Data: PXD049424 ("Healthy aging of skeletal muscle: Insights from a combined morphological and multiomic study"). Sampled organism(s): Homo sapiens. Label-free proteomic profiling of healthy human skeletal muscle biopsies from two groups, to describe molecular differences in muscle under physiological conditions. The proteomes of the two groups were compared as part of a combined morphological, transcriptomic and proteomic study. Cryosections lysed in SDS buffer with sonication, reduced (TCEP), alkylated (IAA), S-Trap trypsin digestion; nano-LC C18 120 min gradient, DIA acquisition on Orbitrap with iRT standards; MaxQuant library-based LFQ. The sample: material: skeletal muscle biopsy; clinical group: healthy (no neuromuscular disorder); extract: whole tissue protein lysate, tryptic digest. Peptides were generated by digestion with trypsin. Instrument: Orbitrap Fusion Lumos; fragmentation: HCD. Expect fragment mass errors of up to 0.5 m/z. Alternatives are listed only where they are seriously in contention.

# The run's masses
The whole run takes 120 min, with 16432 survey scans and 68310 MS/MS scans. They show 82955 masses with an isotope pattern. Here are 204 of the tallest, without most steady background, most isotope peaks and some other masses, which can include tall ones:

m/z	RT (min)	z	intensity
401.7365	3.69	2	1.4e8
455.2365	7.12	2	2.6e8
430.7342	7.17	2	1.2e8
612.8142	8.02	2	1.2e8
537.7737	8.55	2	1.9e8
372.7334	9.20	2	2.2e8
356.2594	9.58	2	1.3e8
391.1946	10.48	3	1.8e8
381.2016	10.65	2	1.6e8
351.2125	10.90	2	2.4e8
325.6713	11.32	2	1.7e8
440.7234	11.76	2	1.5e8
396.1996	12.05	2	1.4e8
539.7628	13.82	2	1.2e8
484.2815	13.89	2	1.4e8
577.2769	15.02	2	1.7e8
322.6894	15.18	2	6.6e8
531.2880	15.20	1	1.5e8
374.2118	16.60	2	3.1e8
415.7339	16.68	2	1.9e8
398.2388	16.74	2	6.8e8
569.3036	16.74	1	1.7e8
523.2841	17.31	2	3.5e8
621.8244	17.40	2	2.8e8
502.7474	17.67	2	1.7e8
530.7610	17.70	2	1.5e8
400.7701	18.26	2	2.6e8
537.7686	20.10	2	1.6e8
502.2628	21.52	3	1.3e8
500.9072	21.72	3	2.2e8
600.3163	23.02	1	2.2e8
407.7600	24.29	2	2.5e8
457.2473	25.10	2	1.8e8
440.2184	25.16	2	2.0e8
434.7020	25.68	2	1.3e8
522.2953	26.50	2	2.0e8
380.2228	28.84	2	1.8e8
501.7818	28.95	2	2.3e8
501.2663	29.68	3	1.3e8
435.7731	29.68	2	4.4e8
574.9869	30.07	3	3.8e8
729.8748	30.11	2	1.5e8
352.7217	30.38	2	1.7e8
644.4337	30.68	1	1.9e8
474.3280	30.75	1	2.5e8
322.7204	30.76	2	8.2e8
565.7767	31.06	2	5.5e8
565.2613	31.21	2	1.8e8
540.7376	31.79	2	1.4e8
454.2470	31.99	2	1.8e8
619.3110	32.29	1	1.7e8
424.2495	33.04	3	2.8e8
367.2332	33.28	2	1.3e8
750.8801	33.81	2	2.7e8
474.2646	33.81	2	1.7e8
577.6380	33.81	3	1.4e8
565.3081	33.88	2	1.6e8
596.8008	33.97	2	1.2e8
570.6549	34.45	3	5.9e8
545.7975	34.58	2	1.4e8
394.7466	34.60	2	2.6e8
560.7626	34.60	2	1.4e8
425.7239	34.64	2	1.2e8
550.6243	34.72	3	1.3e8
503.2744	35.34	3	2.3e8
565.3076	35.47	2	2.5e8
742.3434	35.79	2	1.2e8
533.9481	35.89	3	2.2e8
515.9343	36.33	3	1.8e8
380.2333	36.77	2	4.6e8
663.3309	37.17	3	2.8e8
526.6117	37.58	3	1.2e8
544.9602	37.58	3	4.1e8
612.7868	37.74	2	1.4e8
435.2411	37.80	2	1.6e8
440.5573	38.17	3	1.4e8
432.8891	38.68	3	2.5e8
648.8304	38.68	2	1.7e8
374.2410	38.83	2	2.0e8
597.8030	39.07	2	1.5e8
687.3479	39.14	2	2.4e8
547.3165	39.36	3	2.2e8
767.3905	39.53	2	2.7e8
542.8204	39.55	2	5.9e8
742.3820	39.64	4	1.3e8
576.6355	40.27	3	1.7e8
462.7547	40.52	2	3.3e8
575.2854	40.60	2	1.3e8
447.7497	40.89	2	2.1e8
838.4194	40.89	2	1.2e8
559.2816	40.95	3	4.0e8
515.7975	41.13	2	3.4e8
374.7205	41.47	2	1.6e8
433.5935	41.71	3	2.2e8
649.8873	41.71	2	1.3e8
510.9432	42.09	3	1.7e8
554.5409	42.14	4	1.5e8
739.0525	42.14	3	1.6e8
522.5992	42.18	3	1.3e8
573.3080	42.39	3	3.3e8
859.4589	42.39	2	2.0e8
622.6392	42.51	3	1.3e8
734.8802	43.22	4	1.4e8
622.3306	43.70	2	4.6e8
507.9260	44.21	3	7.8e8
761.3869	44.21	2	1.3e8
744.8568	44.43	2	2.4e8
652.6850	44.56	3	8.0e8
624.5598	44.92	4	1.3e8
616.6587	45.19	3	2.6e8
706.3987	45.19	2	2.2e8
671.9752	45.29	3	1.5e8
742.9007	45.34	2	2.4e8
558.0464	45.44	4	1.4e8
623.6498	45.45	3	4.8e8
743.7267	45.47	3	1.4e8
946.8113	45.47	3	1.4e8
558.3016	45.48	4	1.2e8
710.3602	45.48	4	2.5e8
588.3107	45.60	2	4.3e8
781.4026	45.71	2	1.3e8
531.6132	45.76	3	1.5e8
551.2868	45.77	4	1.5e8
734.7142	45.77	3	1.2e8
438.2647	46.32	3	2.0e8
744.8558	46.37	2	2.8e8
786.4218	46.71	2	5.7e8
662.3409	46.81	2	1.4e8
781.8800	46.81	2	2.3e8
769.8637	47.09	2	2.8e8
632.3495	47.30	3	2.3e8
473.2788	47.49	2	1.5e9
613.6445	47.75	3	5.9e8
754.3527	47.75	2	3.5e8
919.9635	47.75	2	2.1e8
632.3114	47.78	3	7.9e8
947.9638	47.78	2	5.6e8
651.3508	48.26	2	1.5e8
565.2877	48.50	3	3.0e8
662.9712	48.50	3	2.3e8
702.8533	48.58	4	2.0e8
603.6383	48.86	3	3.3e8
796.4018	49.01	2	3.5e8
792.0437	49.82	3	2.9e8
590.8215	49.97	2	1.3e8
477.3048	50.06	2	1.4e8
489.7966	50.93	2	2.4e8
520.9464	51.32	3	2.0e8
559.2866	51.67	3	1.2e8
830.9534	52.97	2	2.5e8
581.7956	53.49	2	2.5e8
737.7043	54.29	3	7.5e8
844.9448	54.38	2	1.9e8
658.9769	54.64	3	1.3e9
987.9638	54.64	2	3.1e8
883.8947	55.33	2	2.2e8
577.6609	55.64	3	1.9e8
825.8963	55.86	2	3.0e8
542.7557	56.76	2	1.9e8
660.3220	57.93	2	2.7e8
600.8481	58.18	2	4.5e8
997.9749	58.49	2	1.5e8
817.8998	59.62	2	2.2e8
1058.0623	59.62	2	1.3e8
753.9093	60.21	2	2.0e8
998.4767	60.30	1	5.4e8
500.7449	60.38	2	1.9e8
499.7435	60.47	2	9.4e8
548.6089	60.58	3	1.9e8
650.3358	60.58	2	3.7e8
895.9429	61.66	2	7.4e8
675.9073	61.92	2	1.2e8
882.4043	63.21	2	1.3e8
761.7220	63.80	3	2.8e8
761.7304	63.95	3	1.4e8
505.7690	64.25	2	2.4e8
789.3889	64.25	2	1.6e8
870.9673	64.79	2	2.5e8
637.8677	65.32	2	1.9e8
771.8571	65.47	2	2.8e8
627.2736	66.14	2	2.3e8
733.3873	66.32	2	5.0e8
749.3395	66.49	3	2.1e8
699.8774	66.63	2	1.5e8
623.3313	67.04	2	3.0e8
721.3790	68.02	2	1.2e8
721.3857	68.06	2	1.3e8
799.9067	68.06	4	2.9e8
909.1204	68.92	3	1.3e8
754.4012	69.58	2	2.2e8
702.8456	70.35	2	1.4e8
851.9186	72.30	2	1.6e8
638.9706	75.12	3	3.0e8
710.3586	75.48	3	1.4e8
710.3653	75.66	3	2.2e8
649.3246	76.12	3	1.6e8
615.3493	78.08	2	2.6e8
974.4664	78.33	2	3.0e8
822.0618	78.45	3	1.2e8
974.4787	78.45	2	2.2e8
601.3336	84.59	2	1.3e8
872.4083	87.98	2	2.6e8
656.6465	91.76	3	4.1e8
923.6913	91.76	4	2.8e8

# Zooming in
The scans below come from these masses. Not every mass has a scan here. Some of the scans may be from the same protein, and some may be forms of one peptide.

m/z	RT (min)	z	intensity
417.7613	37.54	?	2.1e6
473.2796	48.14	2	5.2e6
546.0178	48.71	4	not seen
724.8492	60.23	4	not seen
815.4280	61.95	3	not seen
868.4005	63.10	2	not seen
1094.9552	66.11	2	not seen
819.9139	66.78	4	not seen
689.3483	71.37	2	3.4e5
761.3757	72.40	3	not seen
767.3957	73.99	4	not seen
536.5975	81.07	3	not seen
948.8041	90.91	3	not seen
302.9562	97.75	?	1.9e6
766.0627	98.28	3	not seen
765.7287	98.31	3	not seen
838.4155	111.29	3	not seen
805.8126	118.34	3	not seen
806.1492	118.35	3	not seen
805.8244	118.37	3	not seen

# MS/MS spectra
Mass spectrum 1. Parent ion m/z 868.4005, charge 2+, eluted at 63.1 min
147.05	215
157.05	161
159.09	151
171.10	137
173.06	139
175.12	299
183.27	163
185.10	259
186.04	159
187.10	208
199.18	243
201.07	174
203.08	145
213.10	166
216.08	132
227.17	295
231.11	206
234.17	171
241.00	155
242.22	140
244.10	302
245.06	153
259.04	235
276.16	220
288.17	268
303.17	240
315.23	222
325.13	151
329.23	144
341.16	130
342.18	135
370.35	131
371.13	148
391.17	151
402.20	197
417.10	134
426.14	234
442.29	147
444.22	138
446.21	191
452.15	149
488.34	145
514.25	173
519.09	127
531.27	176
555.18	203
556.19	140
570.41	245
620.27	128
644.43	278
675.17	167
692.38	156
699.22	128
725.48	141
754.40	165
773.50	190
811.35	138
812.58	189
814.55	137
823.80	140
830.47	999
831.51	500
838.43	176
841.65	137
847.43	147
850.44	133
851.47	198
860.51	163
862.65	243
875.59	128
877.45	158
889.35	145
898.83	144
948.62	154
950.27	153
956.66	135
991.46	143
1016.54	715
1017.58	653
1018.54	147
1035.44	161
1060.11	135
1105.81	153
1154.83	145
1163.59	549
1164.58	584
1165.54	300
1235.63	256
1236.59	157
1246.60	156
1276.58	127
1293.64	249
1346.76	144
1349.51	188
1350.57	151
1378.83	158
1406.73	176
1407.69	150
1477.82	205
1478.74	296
Peaks accounted for:
m/z 159.09: W immonium
m/z 175.12: y1
m/z 231.11: a2
m/z 241.00: b2-H2O
m/z 259.04: b2
m/z 303.17: y2
m/z 402.20: y3
m/z 426.14: b5-H2O
m/z 444.22: b5
m/z 514.25: y4-NH3
m/z 531.27: y4
m/z 555.18: b6-H2O
m/z 644.43: y5
m/z 773.50: y6
m/z 830.47: y7
m/z 831.51: y7+i
m/z 1016.54: y8
m/z 1163.59: y9
m/z 1349.51: y11
m/z 1350.57: y11+i
m/z 1406.73: y12
m/z 1407.69: y12+i
m/z 1477.82: y13
Best hit: EEAGGEFWGELEVQR (99%)
Source protein: Ryanodine receptor 1 (RYR1, P21817)

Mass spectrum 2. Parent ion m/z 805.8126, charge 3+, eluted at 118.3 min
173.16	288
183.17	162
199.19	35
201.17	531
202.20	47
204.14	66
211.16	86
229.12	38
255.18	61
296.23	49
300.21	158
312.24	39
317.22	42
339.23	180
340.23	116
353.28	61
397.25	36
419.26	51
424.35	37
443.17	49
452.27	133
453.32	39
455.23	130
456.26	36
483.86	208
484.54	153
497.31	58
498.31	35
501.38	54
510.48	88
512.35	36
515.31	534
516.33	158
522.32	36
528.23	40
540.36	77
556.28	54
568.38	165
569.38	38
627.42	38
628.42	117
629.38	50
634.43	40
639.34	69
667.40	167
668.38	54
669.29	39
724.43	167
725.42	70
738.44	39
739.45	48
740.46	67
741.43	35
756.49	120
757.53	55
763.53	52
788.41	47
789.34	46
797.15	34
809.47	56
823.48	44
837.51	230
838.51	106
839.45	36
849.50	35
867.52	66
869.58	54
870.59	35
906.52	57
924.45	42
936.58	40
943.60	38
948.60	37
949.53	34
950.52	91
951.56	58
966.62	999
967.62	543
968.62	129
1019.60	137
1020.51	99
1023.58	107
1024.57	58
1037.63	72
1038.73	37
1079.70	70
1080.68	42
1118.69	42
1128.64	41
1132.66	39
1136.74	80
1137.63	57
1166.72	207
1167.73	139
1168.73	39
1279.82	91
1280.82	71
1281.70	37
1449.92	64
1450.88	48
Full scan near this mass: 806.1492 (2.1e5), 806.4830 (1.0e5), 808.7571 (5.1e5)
Peaks accounted for:
m/z 173.16: a2
m/z 183.17: b2-H2O
m/z 201.17: b2
m/z 204.14: y2
m/z 300.21: b3
m/z 317.22: y3
m/z 397.25: b4
m/z 483.86: y9²⁺ or b9²⁺
m/z 497.31: y5-H2O
m/z 510.48: b5
m/z 515.31: y5
m/z 516.33: y5+i
m/z 540.36: y10²⁺
m/z 628.42: y6
m/z 629.38: y6+i
m/z 639.34: b6
m/z 738.44: y7-H2O
m/z 739.45: y7-NH3
m/z 756.49: y7
m/z 757.53: y7+i
m/z 849.50: b8-H2O
m/z 867.52: b8
m/z 869.58: y8
m/z 870.59: y8+i
m/z 966.62: y9
m/z 967.62: y9+i
m/z 1023.58: b10
m/z 1024.57: b10+i
m/z 1079.70: y10
m/z 1080.68: y10+i
m/z 1118.69: b11-H2O
m/z 1136.74: b11
m/z 1137.63: b11+i
m/z 1166.72: y11
m/z 1167.73: y11+i
m/z 1279.82: y12
m/z 1280.82: y12+i
Best hit: SLVPLEDLVGIISLPLQIPTLGK (90%)
Source protein: Ryanodine receptor 1 (RYR1, P21817)

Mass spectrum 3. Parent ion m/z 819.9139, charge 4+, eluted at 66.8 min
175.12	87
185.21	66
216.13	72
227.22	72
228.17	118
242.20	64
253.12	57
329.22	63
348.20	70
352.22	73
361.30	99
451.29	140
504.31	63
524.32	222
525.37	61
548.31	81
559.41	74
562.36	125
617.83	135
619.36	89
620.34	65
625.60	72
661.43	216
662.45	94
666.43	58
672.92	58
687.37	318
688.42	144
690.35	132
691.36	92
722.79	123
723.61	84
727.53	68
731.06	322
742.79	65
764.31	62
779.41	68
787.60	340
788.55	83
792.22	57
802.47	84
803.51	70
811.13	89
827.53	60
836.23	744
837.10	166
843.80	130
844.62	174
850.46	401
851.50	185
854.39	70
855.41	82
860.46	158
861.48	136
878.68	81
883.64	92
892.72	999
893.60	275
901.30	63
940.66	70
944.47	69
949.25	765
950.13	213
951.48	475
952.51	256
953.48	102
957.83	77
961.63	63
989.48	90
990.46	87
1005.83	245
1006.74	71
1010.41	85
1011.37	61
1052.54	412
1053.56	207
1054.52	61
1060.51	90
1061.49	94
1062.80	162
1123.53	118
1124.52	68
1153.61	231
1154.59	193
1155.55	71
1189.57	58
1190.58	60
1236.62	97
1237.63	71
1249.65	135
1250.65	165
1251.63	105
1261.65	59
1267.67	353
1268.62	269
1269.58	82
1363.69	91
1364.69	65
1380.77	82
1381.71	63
Peaks accounted for:
m/z 175.12: y1
m/z 348.20: b3
m/z 361.30: y3
m/z 524.32: y4
m/z 525.37: y4+i
m/z 562.36: b5
m/z 661.43: b6
m/z 662.45: b6+i
m/z 687.37: y5
m/z 688.42: y5+i
m/z 722.79: b13²⁺
m/z 836.23: b15²⁺
m/z 850.46: y6
m/z 851.50: y6+i
m/z 883.64: b16-H2O²⁺
m/z 892.72: b16²⁺
m/z 944.47: b9
m/z 949.25: b17²⁺
m/z 951.48: y7
m/z 952.51: y7+i
m/z 1005.83: b18²⁺
m/z 1052.54: y8
m/z 1053.56: y8+i
m/z 1062.80: b19²⁺
m/z 1153.61: y9
m/z 1154.59: y9+i
m/z 1249.65: y10-H2O
m/z 1250.65: y10-NH3
m/z 1251.63: y10-NH3+i
m/z 1267.67: y10
m/z 1268.62: y10+i
m/z 1363.69: y11-NH3
m/z 1364.69: y11-NH3+i
m/z 1380.77: y11
m/z 1381.71: y11+i
Best hit: LPHDVVPADNRDDPEIILNTTTYYYSVR (99%)
Source protein: Ryanodine receptor 1 (RYR1, P21817)

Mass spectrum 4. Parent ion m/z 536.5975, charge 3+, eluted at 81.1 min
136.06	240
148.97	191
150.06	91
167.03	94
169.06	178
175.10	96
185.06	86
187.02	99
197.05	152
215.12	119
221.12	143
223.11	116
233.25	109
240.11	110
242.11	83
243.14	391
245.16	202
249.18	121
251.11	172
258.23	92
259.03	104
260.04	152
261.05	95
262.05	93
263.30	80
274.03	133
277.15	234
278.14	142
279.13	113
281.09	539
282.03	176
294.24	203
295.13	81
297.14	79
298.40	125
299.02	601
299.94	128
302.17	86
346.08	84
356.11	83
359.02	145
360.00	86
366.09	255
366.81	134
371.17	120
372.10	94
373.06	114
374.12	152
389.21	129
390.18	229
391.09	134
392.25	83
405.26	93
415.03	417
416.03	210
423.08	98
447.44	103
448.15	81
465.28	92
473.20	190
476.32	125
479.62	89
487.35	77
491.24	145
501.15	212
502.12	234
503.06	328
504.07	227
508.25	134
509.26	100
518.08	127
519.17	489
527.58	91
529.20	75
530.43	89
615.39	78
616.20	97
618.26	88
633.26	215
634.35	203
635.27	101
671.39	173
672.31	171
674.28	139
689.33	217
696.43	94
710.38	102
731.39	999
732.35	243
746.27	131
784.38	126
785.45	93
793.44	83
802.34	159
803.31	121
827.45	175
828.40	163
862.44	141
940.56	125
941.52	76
Peaks accounted for:
m/z 175.10: y1
m/z 215.12: a2
m/z 243.14: b2
m/z 245.16: y2-NH3
m/z 448.15: y3
m/z 615.39: b5-H2O
m/z 633.26: b5
m/z 634.35: y5
m/z 635.27: y5+i
m/z 731.39: y6
m/z 732.35: y6+i
m/z 746.27: b6
m/z 862.44: y7
Best hit: LEMQMLMPVSWSR (99%)
Source protein: Ryanodine receptor 1 (RYR1, P21817)

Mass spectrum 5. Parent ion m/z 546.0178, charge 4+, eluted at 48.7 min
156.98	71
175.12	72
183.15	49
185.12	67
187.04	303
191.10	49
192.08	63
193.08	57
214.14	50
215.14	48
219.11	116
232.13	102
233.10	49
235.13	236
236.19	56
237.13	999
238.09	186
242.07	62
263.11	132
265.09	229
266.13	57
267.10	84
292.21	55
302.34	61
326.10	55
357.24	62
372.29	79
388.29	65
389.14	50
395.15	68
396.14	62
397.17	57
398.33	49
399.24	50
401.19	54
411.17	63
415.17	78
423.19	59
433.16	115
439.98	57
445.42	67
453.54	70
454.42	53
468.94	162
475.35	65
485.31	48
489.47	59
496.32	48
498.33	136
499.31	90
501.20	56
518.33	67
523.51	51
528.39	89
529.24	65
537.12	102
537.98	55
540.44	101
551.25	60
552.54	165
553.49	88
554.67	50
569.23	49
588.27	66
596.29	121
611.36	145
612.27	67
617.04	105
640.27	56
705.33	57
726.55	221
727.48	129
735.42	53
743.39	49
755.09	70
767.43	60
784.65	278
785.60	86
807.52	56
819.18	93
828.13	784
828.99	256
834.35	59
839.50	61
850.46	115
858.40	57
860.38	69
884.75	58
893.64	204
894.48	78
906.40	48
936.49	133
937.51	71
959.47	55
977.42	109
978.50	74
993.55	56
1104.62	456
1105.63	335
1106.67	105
Peaks accounted for:
m/z 175.12: y1
m/z 237.13: a2
m/z 265.09: b2
m/z 411.17: y3
m/z 468.94: y8²⁺
m/z 498.33: y4
m/z 552.54: y15³⁺ or y10²⁺
m/z 596.29: y16³⁺ or b5-H2O
m/z 611.36: y5
m/z 612.27: y5+i
m/z 617.04: y11²⁺
m/z 784.65: y14²⁺
m/z 828.13: y15²⁺
m/z 839.50: y7
m/z 893.64: y16²⁺
m/z 936.49: y8
m/z 937.51: y8+i
m/z 1104.62: y10
m/z 1105.63: y10+i
Best hit: TYMMSN(deam)GYKPAPLDLSHVR (65%)
Source protein: Ryanodine receptor 1 (RYR1, P21817), if the peptide is right

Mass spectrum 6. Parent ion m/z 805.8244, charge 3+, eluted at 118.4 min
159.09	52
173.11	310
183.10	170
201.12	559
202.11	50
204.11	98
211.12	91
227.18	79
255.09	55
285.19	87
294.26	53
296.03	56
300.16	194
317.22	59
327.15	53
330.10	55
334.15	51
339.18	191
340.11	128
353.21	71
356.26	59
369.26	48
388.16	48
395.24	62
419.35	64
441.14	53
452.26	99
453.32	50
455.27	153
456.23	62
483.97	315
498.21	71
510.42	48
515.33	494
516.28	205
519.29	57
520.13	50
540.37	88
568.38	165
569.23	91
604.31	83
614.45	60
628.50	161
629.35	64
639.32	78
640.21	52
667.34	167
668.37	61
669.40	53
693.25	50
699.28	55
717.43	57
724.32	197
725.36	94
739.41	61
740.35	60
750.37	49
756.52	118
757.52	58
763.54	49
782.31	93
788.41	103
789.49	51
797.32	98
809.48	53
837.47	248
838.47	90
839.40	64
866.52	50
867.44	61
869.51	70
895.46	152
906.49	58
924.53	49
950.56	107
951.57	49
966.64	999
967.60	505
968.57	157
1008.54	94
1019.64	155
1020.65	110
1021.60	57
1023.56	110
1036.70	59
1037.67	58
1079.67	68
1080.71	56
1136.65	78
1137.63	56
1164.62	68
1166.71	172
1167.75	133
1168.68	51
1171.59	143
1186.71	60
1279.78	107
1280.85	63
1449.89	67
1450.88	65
The same precursor as scan 2 and at about the same time. Recurring here: scan 2's y6, y7, y8, y9, y10, y10²⁺, y11 and y12.
Peaks accounted for:
m/z 159.09: y3²⁺
m/z 173.11: a2
m/z 183.10: b2-H2O
m/z 201.12: b2
m/z 204.11: y2
m/z 300.16: b3
m/z 317.22: y3
m/z 483.97: y9²⁺ or b9²⁺
m/z 510.42: b5
m/z 515.33: y5
m/z 516.28: y5+i
m/z 540.37: y10²⁺
m/z 628.50: y6
m/z 629.35: y6+i
m/z 639.32: b6
m/z 739.41: y7-NH3
m/z 756.52: y7
m/z 757.52: y7+i
m/z 867.44: b8
m/z 869.51: y8
m/z 966.64: y9
m/z 967.60: y9+i
m/z 1023.56: b10
m/z 1079.67: y10
m/z 1080.71: y10+i
m/z 1136.65: b11
m/z 1137.63: b11+i
m/z 1166.71: y11
m/z 1167.75: y11+i
m/z 1279.78: y12
m/z 1280.85: y12+i
Best hit: SLVPLEDLVGIISLPLQIPTLGK (99%)
Source protein: Ryanodine receptor 1 (RYR1, P21817)

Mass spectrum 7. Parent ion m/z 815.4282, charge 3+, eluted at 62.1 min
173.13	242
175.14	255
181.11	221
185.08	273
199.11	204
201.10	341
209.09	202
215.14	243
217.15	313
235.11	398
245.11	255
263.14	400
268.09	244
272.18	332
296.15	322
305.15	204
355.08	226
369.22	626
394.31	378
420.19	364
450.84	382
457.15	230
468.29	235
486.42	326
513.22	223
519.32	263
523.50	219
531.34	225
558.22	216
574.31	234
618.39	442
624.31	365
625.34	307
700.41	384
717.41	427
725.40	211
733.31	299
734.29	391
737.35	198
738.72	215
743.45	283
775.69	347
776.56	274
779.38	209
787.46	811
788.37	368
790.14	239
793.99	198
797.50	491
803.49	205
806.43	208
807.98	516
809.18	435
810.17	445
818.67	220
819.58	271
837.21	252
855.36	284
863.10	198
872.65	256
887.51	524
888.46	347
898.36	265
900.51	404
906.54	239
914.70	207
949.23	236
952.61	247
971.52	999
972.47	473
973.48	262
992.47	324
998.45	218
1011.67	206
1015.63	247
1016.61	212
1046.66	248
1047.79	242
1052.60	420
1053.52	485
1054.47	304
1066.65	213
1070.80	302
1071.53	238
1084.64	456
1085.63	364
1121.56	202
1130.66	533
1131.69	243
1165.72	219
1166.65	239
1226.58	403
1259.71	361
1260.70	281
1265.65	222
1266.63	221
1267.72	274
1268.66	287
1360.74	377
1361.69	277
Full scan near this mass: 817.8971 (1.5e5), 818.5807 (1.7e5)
Peaks accounted for:
m/z 209.09: a2
m/z 305.15: y3
m/z 394.31: b7²⁺
m/z 420.19: y4
m/z 450.84: b8²⁺
m/z 468.29: a5
m/z 486.42: b9²⁺
m/z 519.32: y5
m/z 618.39: y6
m/z 624.31: b6
m/z 717.41: y7
m/z 737.35: y14²⁺
m/z 779.38: b14²⁺
m/z 787.46: b7
m/z 788.37: b7+i
m/z 807.98: b15²⁺
m/z 887.51: y9
m/z 888.46: y9+i
m/z 900.51: b8
m/z 971.52: b9
m/z 972.47: b9+i
m/z 1015.63: y10
m/z 1066.65: b10-H2O
m/z 1070.80: b20²⁺
m/z 1084.64: b10
m/z 1085.63: b10+i
m/z 1130.66: y11
m/z 1131.69: y11+i
m/z 1259.71: y12
m/z 1260.70: y12+i
m/z 1360.74: y13
m/z 1361.69: y13+i
Best hit: HVTTGQYLALTEDQGLVVVDASK (99%)
Source protein: Ryanodine receptor 1 (RYR1, P21817)

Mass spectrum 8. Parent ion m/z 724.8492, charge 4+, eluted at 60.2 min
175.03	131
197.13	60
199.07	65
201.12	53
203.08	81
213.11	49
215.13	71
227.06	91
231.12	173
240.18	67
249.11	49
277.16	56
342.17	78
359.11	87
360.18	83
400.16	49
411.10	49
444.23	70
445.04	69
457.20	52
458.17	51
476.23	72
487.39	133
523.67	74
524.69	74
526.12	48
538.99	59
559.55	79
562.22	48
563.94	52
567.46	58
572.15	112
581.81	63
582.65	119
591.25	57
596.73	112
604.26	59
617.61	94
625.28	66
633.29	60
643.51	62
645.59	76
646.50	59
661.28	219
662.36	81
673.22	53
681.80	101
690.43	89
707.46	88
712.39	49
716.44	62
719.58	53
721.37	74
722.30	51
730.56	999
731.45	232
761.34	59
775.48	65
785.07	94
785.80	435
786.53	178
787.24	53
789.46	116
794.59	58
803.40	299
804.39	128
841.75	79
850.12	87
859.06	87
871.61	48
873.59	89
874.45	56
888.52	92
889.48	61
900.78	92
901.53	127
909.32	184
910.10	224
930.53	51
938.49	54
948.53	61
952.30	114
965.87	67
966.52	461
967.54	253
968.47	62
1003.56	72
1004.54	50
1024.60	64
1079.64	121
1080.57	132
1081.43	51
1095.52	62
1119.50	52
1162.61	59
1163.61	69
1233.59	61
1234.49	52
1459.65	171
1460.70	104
Peaks accounted for:
m/z 175.03: y1
m/z 476.23: y3
m/z 487.39: y12³⁺
m/z 604.26: y4
m/z 633.29: b5
m/z 661.28: y5
m/z 681.80: y11²⁺
m/z 690.43: b6
m/z 730.56: y12²⁺
m/z 775.48: a7
m/z 785.80: y13-H2O²⁺ or y13-NH3²⁺
m/z 789.46: y6
m/z 794.59: y13²⁺
m/z 803.40: b7
m/z 804.39: b7+i
m/z 850.12: y14-H2O²⁺
m/z 859.06: y14²⁺
m/z 888.52: y7
m/z 889.48: y7+i
m/z 909.32: y15²⁺
m/z 948.53: b8-H2O
m/z 965.87: y16²⁺
m/z 966.52: b8
m/z 967.54: b8+i
m/z 1003.56: y8
m/z 1004.54: y8+i
m/z 1079.64: b9
m/z 1162.61: b10-H2O
m/z 1163.61: b10-NH3
m/z 1233.59: y10
m/z 1234.49: y10+i
m/z 1459.65: y12
m/z 1460.70: y12+i
Best hit: KLEFDGLYITEQPEDDDVKGQWDR (99%)
Source protein: Ryanodine receptor 1 (RYR1, P21817)

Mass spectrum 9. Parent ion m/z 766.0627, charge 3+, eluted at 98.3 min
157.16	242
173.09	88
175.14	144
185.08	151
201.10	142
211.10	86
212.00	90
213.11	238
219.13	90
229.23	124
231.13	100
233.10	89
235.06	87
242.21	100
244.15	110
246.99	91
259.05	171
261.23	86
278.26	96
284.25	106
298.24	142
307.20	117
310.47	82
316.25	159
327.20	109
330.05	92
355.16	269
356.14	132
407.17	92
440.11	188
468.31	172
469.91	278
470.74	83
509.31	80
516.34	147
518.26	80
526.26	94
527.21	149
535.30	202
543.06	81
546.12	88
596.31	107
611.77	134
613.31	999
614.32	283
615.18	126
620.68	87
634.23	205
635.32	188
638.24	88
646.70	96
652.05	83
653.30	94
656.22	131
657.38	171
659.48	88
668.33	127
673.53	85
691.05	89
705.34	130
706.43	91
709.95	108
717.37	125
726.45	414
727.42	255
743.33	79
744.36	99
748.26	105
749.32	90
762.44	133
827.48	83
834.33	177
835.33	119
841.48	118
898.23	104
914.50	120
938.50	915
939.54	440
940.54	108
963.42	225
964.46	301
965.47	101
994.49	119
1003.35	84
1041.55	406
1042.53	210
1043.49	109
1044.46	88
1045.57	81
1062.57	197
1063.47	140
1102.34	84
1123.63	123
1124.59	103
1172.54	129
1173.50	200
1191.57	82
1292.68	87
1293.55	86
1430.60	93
Peaks accounted for:
m/z 175.14: y1
m/z 185.08: b2
m/z 298.24: b3
m/z 307.20: y5²⁺
m/z 327.20: a4
m/z 355.16: b4
m/z 468.31: b5
m/z 469.91: y8²⁺
m/z 516.34: y4
m/z 596.31: y5-NH3
m/z 613.31: y5
m/z 614.32: y5+i
m/z 726.45: y6
m/z 727.42: y6+i
m/z 841.48: y7
m/z 914.50: y16²⁺
m/z 938.50: y8
m/z 939.54: y8+i
m/z 994.49: b10
m/z 1041.55: y9
m/z 1042.53: y9+i
m/z 1123.63: b11
m/z 1124.59: b11+i
m/z 1172.54: y10
m/z 1430.60: y12
Best hit: AILGLPNSVEEMCPDIPVLER selected as M+1 (90%)
Source protein: Ryanodine receptor 1 (RYR1, P21817)

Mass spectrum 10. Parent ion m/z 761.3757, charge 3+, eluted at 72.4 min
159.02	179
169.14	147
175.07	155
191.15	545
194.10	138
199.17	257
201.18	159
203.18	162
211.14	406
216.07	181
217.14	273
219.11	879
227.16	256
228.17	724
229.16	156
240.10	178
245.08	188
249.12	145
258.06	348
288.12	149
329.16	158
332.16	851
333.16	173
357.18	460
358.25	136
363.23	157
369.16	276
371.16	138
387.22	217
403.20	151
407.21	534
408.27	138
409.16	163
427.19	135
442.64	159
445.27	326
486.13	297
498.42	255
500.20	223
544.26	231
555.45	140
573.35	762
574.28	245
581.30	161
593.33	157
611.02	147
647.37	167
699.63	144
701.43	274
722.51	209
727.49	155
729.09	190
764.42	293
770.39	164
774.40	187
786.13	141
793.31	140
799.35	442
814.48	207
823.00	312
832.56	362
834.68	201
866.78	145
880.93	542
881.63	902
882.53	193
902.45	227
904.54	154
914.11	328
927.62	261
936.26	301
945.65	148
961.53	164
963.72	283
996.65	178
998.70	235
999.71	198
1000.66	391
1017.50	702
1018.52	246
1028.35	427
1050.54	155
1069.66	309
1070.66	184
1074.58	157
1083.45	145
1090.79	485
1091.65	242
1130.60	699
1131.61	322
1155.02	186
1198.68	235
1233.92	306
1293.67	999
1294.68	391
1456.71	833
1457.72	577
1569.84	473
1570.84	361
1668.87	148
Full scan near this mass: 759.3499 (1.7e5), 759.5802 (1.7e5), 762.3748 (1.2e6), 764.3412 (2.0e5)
Peaks accounted for:
m/z 211.14: b2-NH3
m/z 228.17: b2
m/z 329.16: a3
m/z 357.18: b3
m/z 358.25: b3+i
m/z 407.21: y3
m/z 408.27: y3+i
m/z 544.26: y4
m/z 647.37: y10²⁺
m/z 729.09: y11²⁺
m/z 774.40: y6
m/z 902.45: y7
m/z 914.11: y15²⁺
m/z 963.72: y16²⁺
m/z 1017.50: y8
m/z 1018.52: y8+i
m/z 1028.35: y17²⁺
m/z 1130.60: y9
m/z 1131.61: y9+i
m/z 1293.67: y10
m/z 1294.68: y10+i
m/z 1456.71: y11
m/z 1457.72: y11+i
m/z 1569.84: y12
m/z 1570.84: y12+i
m/z 1668.87: y13
Best hit: VQEVSAVLYYLDQTEHPYK (90%)
Source protein: Ryanodine receptor 1 (RYR1, P21817)

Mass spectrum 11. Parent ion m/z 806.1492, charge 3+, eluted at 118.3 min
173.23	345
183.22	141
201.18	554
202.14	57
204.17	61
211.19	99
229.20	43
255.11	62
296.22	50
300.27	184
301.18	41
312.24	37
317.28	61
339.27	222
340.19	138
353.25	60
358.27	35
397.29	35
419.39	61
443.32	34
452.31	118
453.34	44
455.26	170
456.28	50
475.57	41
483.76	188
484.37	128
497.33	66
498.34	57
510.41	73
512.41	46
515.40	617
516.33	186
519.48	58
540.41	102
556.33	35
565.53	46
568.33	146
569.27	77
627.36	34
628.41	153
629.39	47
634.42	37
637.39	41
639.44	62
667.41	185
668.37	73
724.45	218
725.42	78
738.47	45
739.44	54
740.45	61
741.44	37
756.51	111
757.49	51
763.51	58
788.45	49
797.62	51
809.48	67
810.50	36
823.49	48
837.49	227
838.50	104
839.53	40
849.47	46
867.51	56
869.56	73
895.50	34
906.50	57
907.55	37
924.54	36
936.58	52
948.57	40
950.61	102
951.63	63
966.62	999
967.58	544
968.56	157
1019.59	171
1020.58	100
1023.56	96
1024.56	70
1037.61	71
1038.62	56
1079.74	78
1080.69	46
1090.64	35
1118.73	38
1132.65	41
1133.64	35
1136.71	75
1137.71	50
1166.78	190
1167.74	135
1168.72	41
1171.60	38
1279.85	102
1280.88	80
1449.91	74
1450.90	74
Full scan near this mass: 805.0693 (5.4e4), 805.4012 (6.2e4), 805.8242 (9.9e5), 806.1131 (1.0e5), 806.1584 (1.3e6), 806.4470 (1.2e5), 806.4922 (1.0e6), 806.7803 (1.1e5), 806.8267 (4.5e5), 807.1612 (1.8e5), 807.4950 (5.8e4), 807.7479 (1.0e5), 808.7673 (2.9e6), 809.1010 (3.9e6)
Peaks accounted for:
m/z 173.23: a2
m/z 183.22: b2-H2O
m/z 201.18: b2
m/z 204.17: y2
m/z 300.27: b3
m/z 317.28: y3
m/z 397.29: b4
m/z 497.33: y5-H2O
m/z 510.41: b5
m/z 515.40: y5
m/z 516.33: y5+i
m/z 628.41: y6
m/z 629.39: y6+i
m/z 639.44: b6
m/z 739.44: y7-H2O
m/z 740.45: y7-NH3
m/z 741.44: y7-NH3+i
m/z 867.51: b8
m/z 948.57: b9-H2O
m/z 950.61: y9-NH3
m/z 966.62: b9
m/z 1023.56: b10
m/z 1024.56: b10+i
m/z 1118.73: b11-H2O
m/z 1136.71: b11
m/z 1137.71: b11+i
m/z 1449.91: b14
m/z 1450.90: y14
Best hit: SLVPLEDLVGIISLPLQ(deam)IPTLGK (40%); SLVPLEDLVGIISLPLQIPTLGK selected as M+1 (5%)
Source protein: Ryanodine receptor 1 (RYR1, P21817), if the peptide is right

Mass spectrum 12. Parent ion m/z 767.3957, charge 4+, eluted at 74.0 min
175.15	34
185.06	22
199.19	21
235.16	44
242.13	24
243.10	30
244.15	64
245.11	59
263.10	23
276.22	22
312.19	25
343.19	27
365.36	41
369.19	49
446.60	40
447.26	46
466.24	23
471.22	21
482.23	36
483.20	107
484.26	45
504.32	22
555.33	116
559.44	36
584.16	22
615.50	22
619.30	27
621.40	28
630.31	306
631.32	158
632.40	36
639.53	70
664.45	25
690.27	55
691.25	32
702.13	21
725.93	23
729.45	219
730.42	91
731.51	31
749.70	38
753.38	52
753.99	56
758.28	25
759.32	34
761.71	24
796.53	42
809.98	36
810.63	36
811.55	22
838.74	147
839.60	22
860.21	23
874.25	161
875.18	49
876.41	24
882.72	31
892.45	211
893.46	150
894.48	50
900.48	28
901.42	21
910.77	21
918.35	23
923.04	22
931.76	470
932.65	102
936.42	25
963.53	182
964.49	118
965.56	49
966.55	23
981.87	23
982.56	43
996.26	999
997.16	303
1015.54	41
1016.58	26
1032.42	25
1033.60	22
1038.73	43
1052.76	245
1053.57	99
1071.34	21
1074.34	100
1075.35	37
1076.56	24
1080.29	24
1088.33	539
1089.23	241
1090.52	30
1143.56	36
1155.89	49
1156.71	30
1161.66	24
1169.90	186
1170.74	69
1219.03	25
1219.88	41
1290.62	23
Peaks accounted for:
m/z 175.15: y1
m/z 312.19: y2
m/z 343.19: b3
m/z 369.19: y3
m/z 466.24: y4-NH3
m/z 483.20: y4
m/z 484.26: y4+i
m/z 630.31: y5
m/z 631.32: y5+i
m/z 729.45: y6
m/z 730.42: y6+i
m/z 753.38: b13²⁺
m/z 796.53: b7
m/z 809.98: b14²⁺
m/z 838.74: b15²⁺
m/z 874.25: b16²⁺
m/z 892.45: y7
m/z 893.46: y7+i
m/z 931.76: b17²⁺
m/z 963.53: y8
m/z 964.49: y8+i
m/z 996.26: b18²⁺
m/z 1052.76: b19²⁺
m/z 1088.33: b20²⁺
m/z 1169.90: b21²⁺
Best hit: VGWARPELRPDVELGADELAYVFNGHR (99%)
Source protein: Ryanodine receptor 1 (RYR1, P21817)

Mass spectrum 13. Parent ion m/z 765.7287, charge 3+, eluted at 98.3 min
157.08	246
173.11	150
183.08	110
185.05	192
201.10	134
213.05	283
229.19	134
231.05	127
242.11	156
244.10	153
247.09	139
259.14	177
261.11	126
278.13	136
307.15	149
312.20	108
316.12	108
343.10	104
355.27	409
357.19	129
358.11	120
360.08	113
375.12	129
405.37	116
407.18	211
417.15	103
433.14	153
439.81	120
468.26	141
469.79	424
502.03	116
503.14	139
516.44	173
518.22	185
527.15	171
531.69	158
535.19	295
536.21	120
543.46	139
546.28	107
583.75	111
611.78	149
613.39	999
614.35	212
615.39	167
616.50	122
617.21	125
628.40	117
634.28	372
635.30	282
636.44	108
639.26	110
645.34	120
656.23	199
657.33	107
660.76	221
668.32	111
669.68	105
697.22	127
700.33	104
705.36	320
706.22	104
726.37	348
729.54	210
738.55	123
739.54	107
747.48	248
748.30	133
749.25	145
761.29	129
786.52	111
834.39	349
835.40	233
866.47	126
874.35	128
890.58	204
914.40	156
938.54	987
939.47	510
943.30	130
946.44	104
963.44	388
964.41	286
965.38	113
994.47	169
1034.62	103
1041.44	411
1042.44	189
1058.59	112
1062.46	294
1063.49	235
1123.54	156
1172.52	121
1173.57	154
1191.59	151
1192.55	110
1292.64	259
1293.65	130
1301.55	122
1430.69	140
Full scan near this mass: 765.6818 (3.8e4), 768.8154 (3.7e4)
Peaks accounted for:
m/z 157.08: y1-H2O or a2
m/z 185.05: b2
m/z 355.27: b4
m/z 417.15: y3
m/z 468.26: b5
m/z 469.79: y8²⁺
m/z 516.44: y4
m/z 613.39: y5
m/z 614.35: y5+i
m/z 726.37: y6
m/z 890.58: b17²⁺
m/z 914.40: y16²⁺
m/z 938.54: y8
m/z 939.47: y8+i
m/z 1041.44: y9
m/z 1042.44: y9+i
m/z 1123.54: b11
m/z 1172.52: y10
m/z 1301.55: y11
m/z 1430.69: y12
Best hit: AILGLPNSVEEMCPDIPVLER (90%)
Source protein: Ryanodine receptor 1 (RYR1, P21817)

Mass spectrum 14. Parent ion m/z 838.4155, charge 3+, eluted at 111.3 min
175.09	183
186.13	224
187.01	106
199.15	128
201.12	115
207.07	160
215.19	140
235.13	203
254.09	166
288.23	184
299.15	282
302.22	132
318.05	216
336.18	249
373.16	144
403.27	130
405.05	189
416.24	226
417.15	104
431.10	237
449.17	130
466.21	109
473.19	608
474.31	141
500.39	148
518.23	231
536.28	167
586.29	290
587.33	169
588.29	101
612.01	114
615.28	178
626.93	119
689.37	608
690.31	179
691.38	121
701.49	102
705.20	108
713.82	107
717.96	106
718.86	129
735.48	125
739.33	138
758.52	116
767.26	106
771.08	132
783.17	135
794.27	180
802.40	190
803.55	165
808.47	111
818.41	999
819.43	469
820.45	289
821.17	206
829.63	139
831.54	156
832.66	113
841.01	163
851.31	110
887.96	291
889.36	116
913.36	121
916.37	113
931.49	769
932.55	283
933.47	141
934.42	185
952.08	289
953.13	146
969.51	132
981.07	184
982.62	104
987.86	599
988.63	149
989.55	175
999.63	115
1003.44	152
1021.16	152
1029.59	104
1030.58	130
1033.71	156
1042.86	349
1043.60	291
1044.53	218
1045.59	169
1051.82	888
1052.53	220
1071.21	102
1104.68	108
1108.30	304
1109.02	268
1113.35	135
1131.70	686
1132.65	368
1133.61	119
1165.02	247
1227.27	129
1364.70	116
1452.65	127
Peaks accounted for:
m/z 175.09: y1
m/z 207.07: a2
m/z 235.13: b2
m/z 288.23: y2
m/z 336.18: b3
m/z 416.24: y3
m/z 449.17: b4
m/z 466.21: y8²⁺
m/z 473.19: y4
m/z 474.31: y4+i
m/z 518.23: b5-H2O or b10²⁺
m/z 536.28: b5
m/z 586.29: y5
m/z 615.28: b6-H2O
m/z 689.37: y6
m/z 690.31: y6+i
m/z 735.48: b14²⁺
m/z 818.41: y7
m/z 819.43: y7+i
m/z 931.49: y8
m/z 932.55: y8+i
m/z 989.55: y18²⁺
m/z 1021.16: b19²⁺
m/z 1044.53: y9
m/z 1045.59: y9+i
m/z 1104.68: b21-H2O²⁺
m/z 1131.70: y10
m/z 1132.65: y10+i
Best hit: AYTISPSSVEDTMSLLECLGQIR (90%)
Source protein: Ryanodine receptor 1 (RYR1, P21817)

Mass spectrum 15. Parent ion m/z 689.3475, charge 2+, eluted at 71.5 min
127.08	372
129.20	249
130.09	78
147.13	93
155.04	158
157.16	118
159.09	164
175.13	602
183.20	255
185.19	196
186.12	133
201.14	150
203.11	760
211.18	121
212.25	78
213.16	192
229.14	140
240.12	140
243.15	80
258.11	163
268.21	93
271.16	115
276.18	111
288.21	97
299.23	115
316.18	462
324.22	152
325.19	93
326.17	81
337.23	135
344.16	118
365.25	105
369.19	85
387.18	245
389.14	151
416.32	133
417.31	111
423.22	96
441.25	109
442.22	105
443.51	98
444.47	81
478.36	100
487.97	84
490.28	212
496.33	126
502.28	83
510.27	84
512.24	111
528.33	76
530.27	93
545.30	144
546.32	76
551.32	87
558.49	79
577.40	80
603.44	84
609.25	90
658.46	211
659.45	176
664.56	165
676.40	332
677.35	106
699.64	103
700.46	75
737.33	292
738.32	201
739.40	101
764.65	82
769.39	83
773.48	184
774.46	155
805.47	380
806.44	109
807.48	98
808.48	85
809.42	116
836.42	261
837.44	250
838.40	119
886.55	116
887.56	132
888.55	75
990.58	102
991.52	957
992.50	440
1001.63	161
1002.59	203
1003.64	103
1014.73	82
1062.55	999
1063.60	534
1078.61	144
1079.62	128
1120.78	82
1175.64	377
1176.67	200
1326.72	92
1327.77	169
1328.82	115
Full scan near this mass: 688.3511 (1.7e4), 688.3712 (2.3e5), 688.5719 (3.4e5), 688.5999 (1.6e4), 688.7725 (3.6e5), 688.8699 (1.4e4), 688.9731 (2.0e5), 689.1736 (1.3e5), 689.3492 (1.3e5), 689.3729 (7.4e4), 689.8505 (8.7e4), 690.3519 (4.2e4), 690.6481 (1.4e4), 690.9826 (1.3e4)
Peaks accounted for:
m/z 147.13: y1
m/z 159.09: W immonium
m/z 175.13: a2
m/z 185.19: b2-H2O
m/z 203.11: b2
m/z 276.18: y2
m/z 288.21: a3
m/z 316.18: b3
m/z 369.19: b4-H2O
m/z 387.18: b4
m/z 389.14: y3
m/z 490.28: y4
m/z 496.33: y7²⁺
m/z 676.40: y5
m/z 677.35: y5+i
m/z 805.47: y6
m/z 806.44: y6+i
m/z 991.52: y7
m/z 992.50: y7+i
m/z 1062.55: y8
m/z 1063.60: y8+i
m/z 1175.64: y9
m/z 1176.67: y9+i
Best hit: AMIAWEWTIEK (99%)
Source protein: Ryanodine receptor 1 (RYR1, P21817)

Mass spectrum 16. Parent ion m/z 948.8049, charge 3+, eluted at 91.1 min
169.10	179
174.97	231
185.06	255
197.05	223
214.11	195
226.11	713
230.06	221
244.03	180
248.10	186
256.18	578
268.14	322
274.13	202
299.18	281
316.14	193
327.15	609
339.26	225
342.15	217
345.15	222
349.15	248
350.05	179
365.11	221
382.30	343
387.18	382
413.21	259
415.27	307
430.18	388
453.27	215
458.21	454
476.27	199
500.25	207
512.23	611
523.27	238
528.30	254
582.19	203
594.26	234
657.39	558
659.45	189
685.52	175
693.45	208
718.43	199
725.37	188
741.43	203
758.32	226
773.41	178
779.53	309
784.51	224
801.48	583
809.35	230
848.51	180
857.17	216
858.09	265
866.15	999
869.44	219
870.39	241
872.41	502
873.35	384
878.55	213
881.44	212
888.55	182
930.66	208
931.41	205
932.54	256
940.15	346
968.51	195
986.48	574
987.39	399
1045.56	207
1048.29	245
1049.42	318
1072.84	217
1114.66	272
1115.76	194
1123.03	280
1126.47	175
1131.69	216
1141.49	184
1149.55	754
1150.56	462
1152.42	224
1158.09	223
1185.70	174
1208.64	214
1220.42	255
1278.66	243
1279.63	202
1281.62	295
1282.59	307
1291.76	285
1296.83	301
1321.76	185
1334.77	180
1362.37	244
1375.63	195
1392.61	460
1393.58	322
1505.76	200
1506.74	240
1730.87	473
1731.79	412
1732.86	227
Peaks accounted for:
m/z 185.06: b2
m/z 248.10: y2
m/z 256.18: b3
m/z 299.18: a4
m/z 327.15: b4
m/z 349.15: y3
m/z 458.21: b5
m/z 512.23: y4
m/z 725.37: b8
m/z 801.48: y7
m/z 848.51: b16²⁺
m/z 866.15: y15²⁺
m/z 872.41: y8
m/z 930.66: y16²⁺
m/z 968.51: y9-H2O or b10-NH3
m/z 986.48: y9
m/z 987.39: y9+i
m/z 1114.66: b11
m/z 1115.76: b11+i
m/z 1149.55: y10
m/z 1150.56: y10+i
m/z 1158.09: b22-H2O²⁺
m/z 1278.66: y11
m/z 1279.63: y11+i
m/z 1321.76: y24-H2O²⁺ or b13-H2O
m/z 1375.63: y12-NH3
m/z 1392.61: y12
m/z 1393.58: y12+i
m/z 1505.76: y13
m/z 1730.87: y15
m/z 1731.79: y15+i
Best hit: LAAAMPVAFLEPQLNEYNACSVYTTK (90%)
Source protein: Ryanodine receptor 1 (RYR1, P21817)

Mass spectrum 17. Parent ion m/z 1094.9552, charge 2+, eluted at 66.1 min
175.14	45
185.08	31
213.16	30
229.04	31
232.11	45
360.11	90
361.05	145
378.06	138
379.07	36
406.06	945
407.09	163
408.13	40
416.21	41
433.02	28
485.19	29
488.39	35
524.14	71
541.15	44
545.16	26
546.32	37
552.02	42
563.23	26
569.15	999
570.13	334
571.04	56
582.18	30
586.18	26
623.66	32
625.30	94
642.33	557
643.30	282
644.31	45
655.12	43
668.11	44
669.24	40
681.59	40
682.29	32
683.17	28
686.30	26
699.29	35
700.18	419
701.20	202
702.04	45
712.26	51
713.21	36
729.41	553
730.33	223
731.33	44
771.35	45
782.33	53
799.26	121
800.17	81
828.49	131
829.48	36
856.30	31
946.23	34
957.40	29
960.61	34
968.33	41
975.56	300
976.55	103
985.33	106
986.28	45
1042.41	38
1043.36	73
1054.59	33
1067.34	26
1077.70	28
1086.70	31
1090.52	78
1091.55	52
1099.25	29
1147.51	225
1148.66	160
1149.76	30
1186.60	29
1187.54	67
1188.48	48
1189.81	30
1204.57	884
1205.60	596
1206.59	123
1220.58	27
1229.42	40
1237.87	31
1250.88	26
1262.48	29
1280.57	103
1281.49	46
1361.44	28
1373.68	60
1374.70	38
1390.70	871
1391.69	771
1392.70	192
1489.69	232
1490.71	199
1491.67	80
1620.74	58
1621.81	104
Peaks accounted for:
m/z 175.14: y1
m/z 232.11: y2
m/z 360.11: y3
m/z 488.39: y4
m/z 545.16: y5
m/z 625.30: y6-NH3
m/z 642.33: y6
m/z 643.30: y6+i
m/z 682.29: b6-H2O
m/z 700.18: b6
m/z 701.20: b6+i
m/z 712.26: y7-NH3
m/z 729.41: y7
m/z 730.33: y7+i
m/z 771.35: a7
m/z 782.33: b7-NH3
m/z 799.26: b7
m/z 800.17: b7+i
m/z 828.49: y8
m/z 829.48: y8+i
m/z 968.33: b8-NH3
m/z 975.56: y9
m/z 976.55: y9+i
m/z 985.33: b8
m/z 986.28: b8+i
m/z 1042.41: b9
m/z 1090.52: y10
m/z 1091.55: y10+i
m/z 1099.25: b10
m/z 1147.51: y11
m/z 1148.66: y11+i
m/z 1186.60: y12-H2O
m/z 1187.54: y12-NH3
m/z 1188.48: y12-NH3+i
m/z 1204.57: y12
m/z 1205.60: y12+i
m/z 1361.44: b12
m/z 1373.68: y13-NH3
m/z 1374.70: y13-NH3+i
m/z 1390.70: y13
m/z 1391.69: y13+i
m/z 1489.69: y14
m/z 1490.71: y14+i
Best hit: CS[-18.0106]NCYM[+15.9949]VWGGDFVSPGQQGR (30%)
Source protein: Ryanodine receptor 1 (RYR1, P21817), if the peptide is right

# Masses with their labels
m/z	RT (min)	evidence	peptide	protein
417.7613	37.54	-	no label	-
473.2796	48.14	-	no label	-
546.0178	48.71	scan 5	TYMMSN(deam)GYKPAPLDLSHVR (uncertain)	RYR1, if the peptide is right
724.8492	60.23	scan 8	KLEFDGLYITEQPEDDDVKGQWDR	RYR1
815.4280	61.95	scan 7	HVTTGQYLALTEDQGLVVVDASK	RYR1
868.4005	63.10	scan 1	EEAGGEFWGELEVQR	RYR1
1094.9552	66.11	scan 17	CS[-18.0106]NCYM[+15.9949]VWGGDFVSPGQQGR (only a guess)	RYR1, if the peptide is right
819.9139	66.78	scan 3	LPHDVVPADNRDDPEIILNTTTYYYSVR	RYR1
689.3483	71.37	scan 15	AMIAWEWTIEK	RYR1
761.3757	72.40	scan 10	VQEVSAVLYYLDQTEHPYK	RYR1
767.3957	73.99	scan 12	VGWARPELRPDVELGADELAYVFNGHR	RYR1
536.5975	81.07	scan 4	LEMQMLMPVSWSR	RYR1
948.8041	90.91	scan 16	LAAAMPVAFLEPQLNEYNACSVYTTK	RYR1
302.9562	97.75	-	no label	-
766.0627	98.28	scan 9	AILGLPNSVEEMCPDIPVLER selected as M+1	RYR1
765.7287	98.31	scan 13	AILGLPNSVEEMCPDIPVLER	RYR1
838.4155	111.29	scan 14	AYTISPSSVEDTMSLLECLGQIR	RYR1
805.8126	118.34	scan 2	SLVPLEDLVGIISLPLQIPTLGK	RYR1
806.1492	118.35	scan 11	SLVPLEDLVGIISLPLQ(deam)IPTLGK (only a guess)	RYR1, if the peptide is right
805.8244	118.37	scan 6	SLVPLEDLVGIISLPLQIPTLGK	RYR1

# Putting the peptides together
- Scans 1, 2, 3, 4, 6, 7, 8, 9, 10, 12, 13, 14, 15 and 16: 12 peptides of Ryanodine receptor 1 (RYR1, P21817). These scans cover residues 283-305, 1101-1127, 1410-1437, 1594-1606, 2141-2163, 2459-2481, 2815-2825, 3197-3222, 3228-3248, 3596-3614, 4535-4549 and 4681-4704 of its 5038 residues. Scans 5, 11 and 17 may belong here too.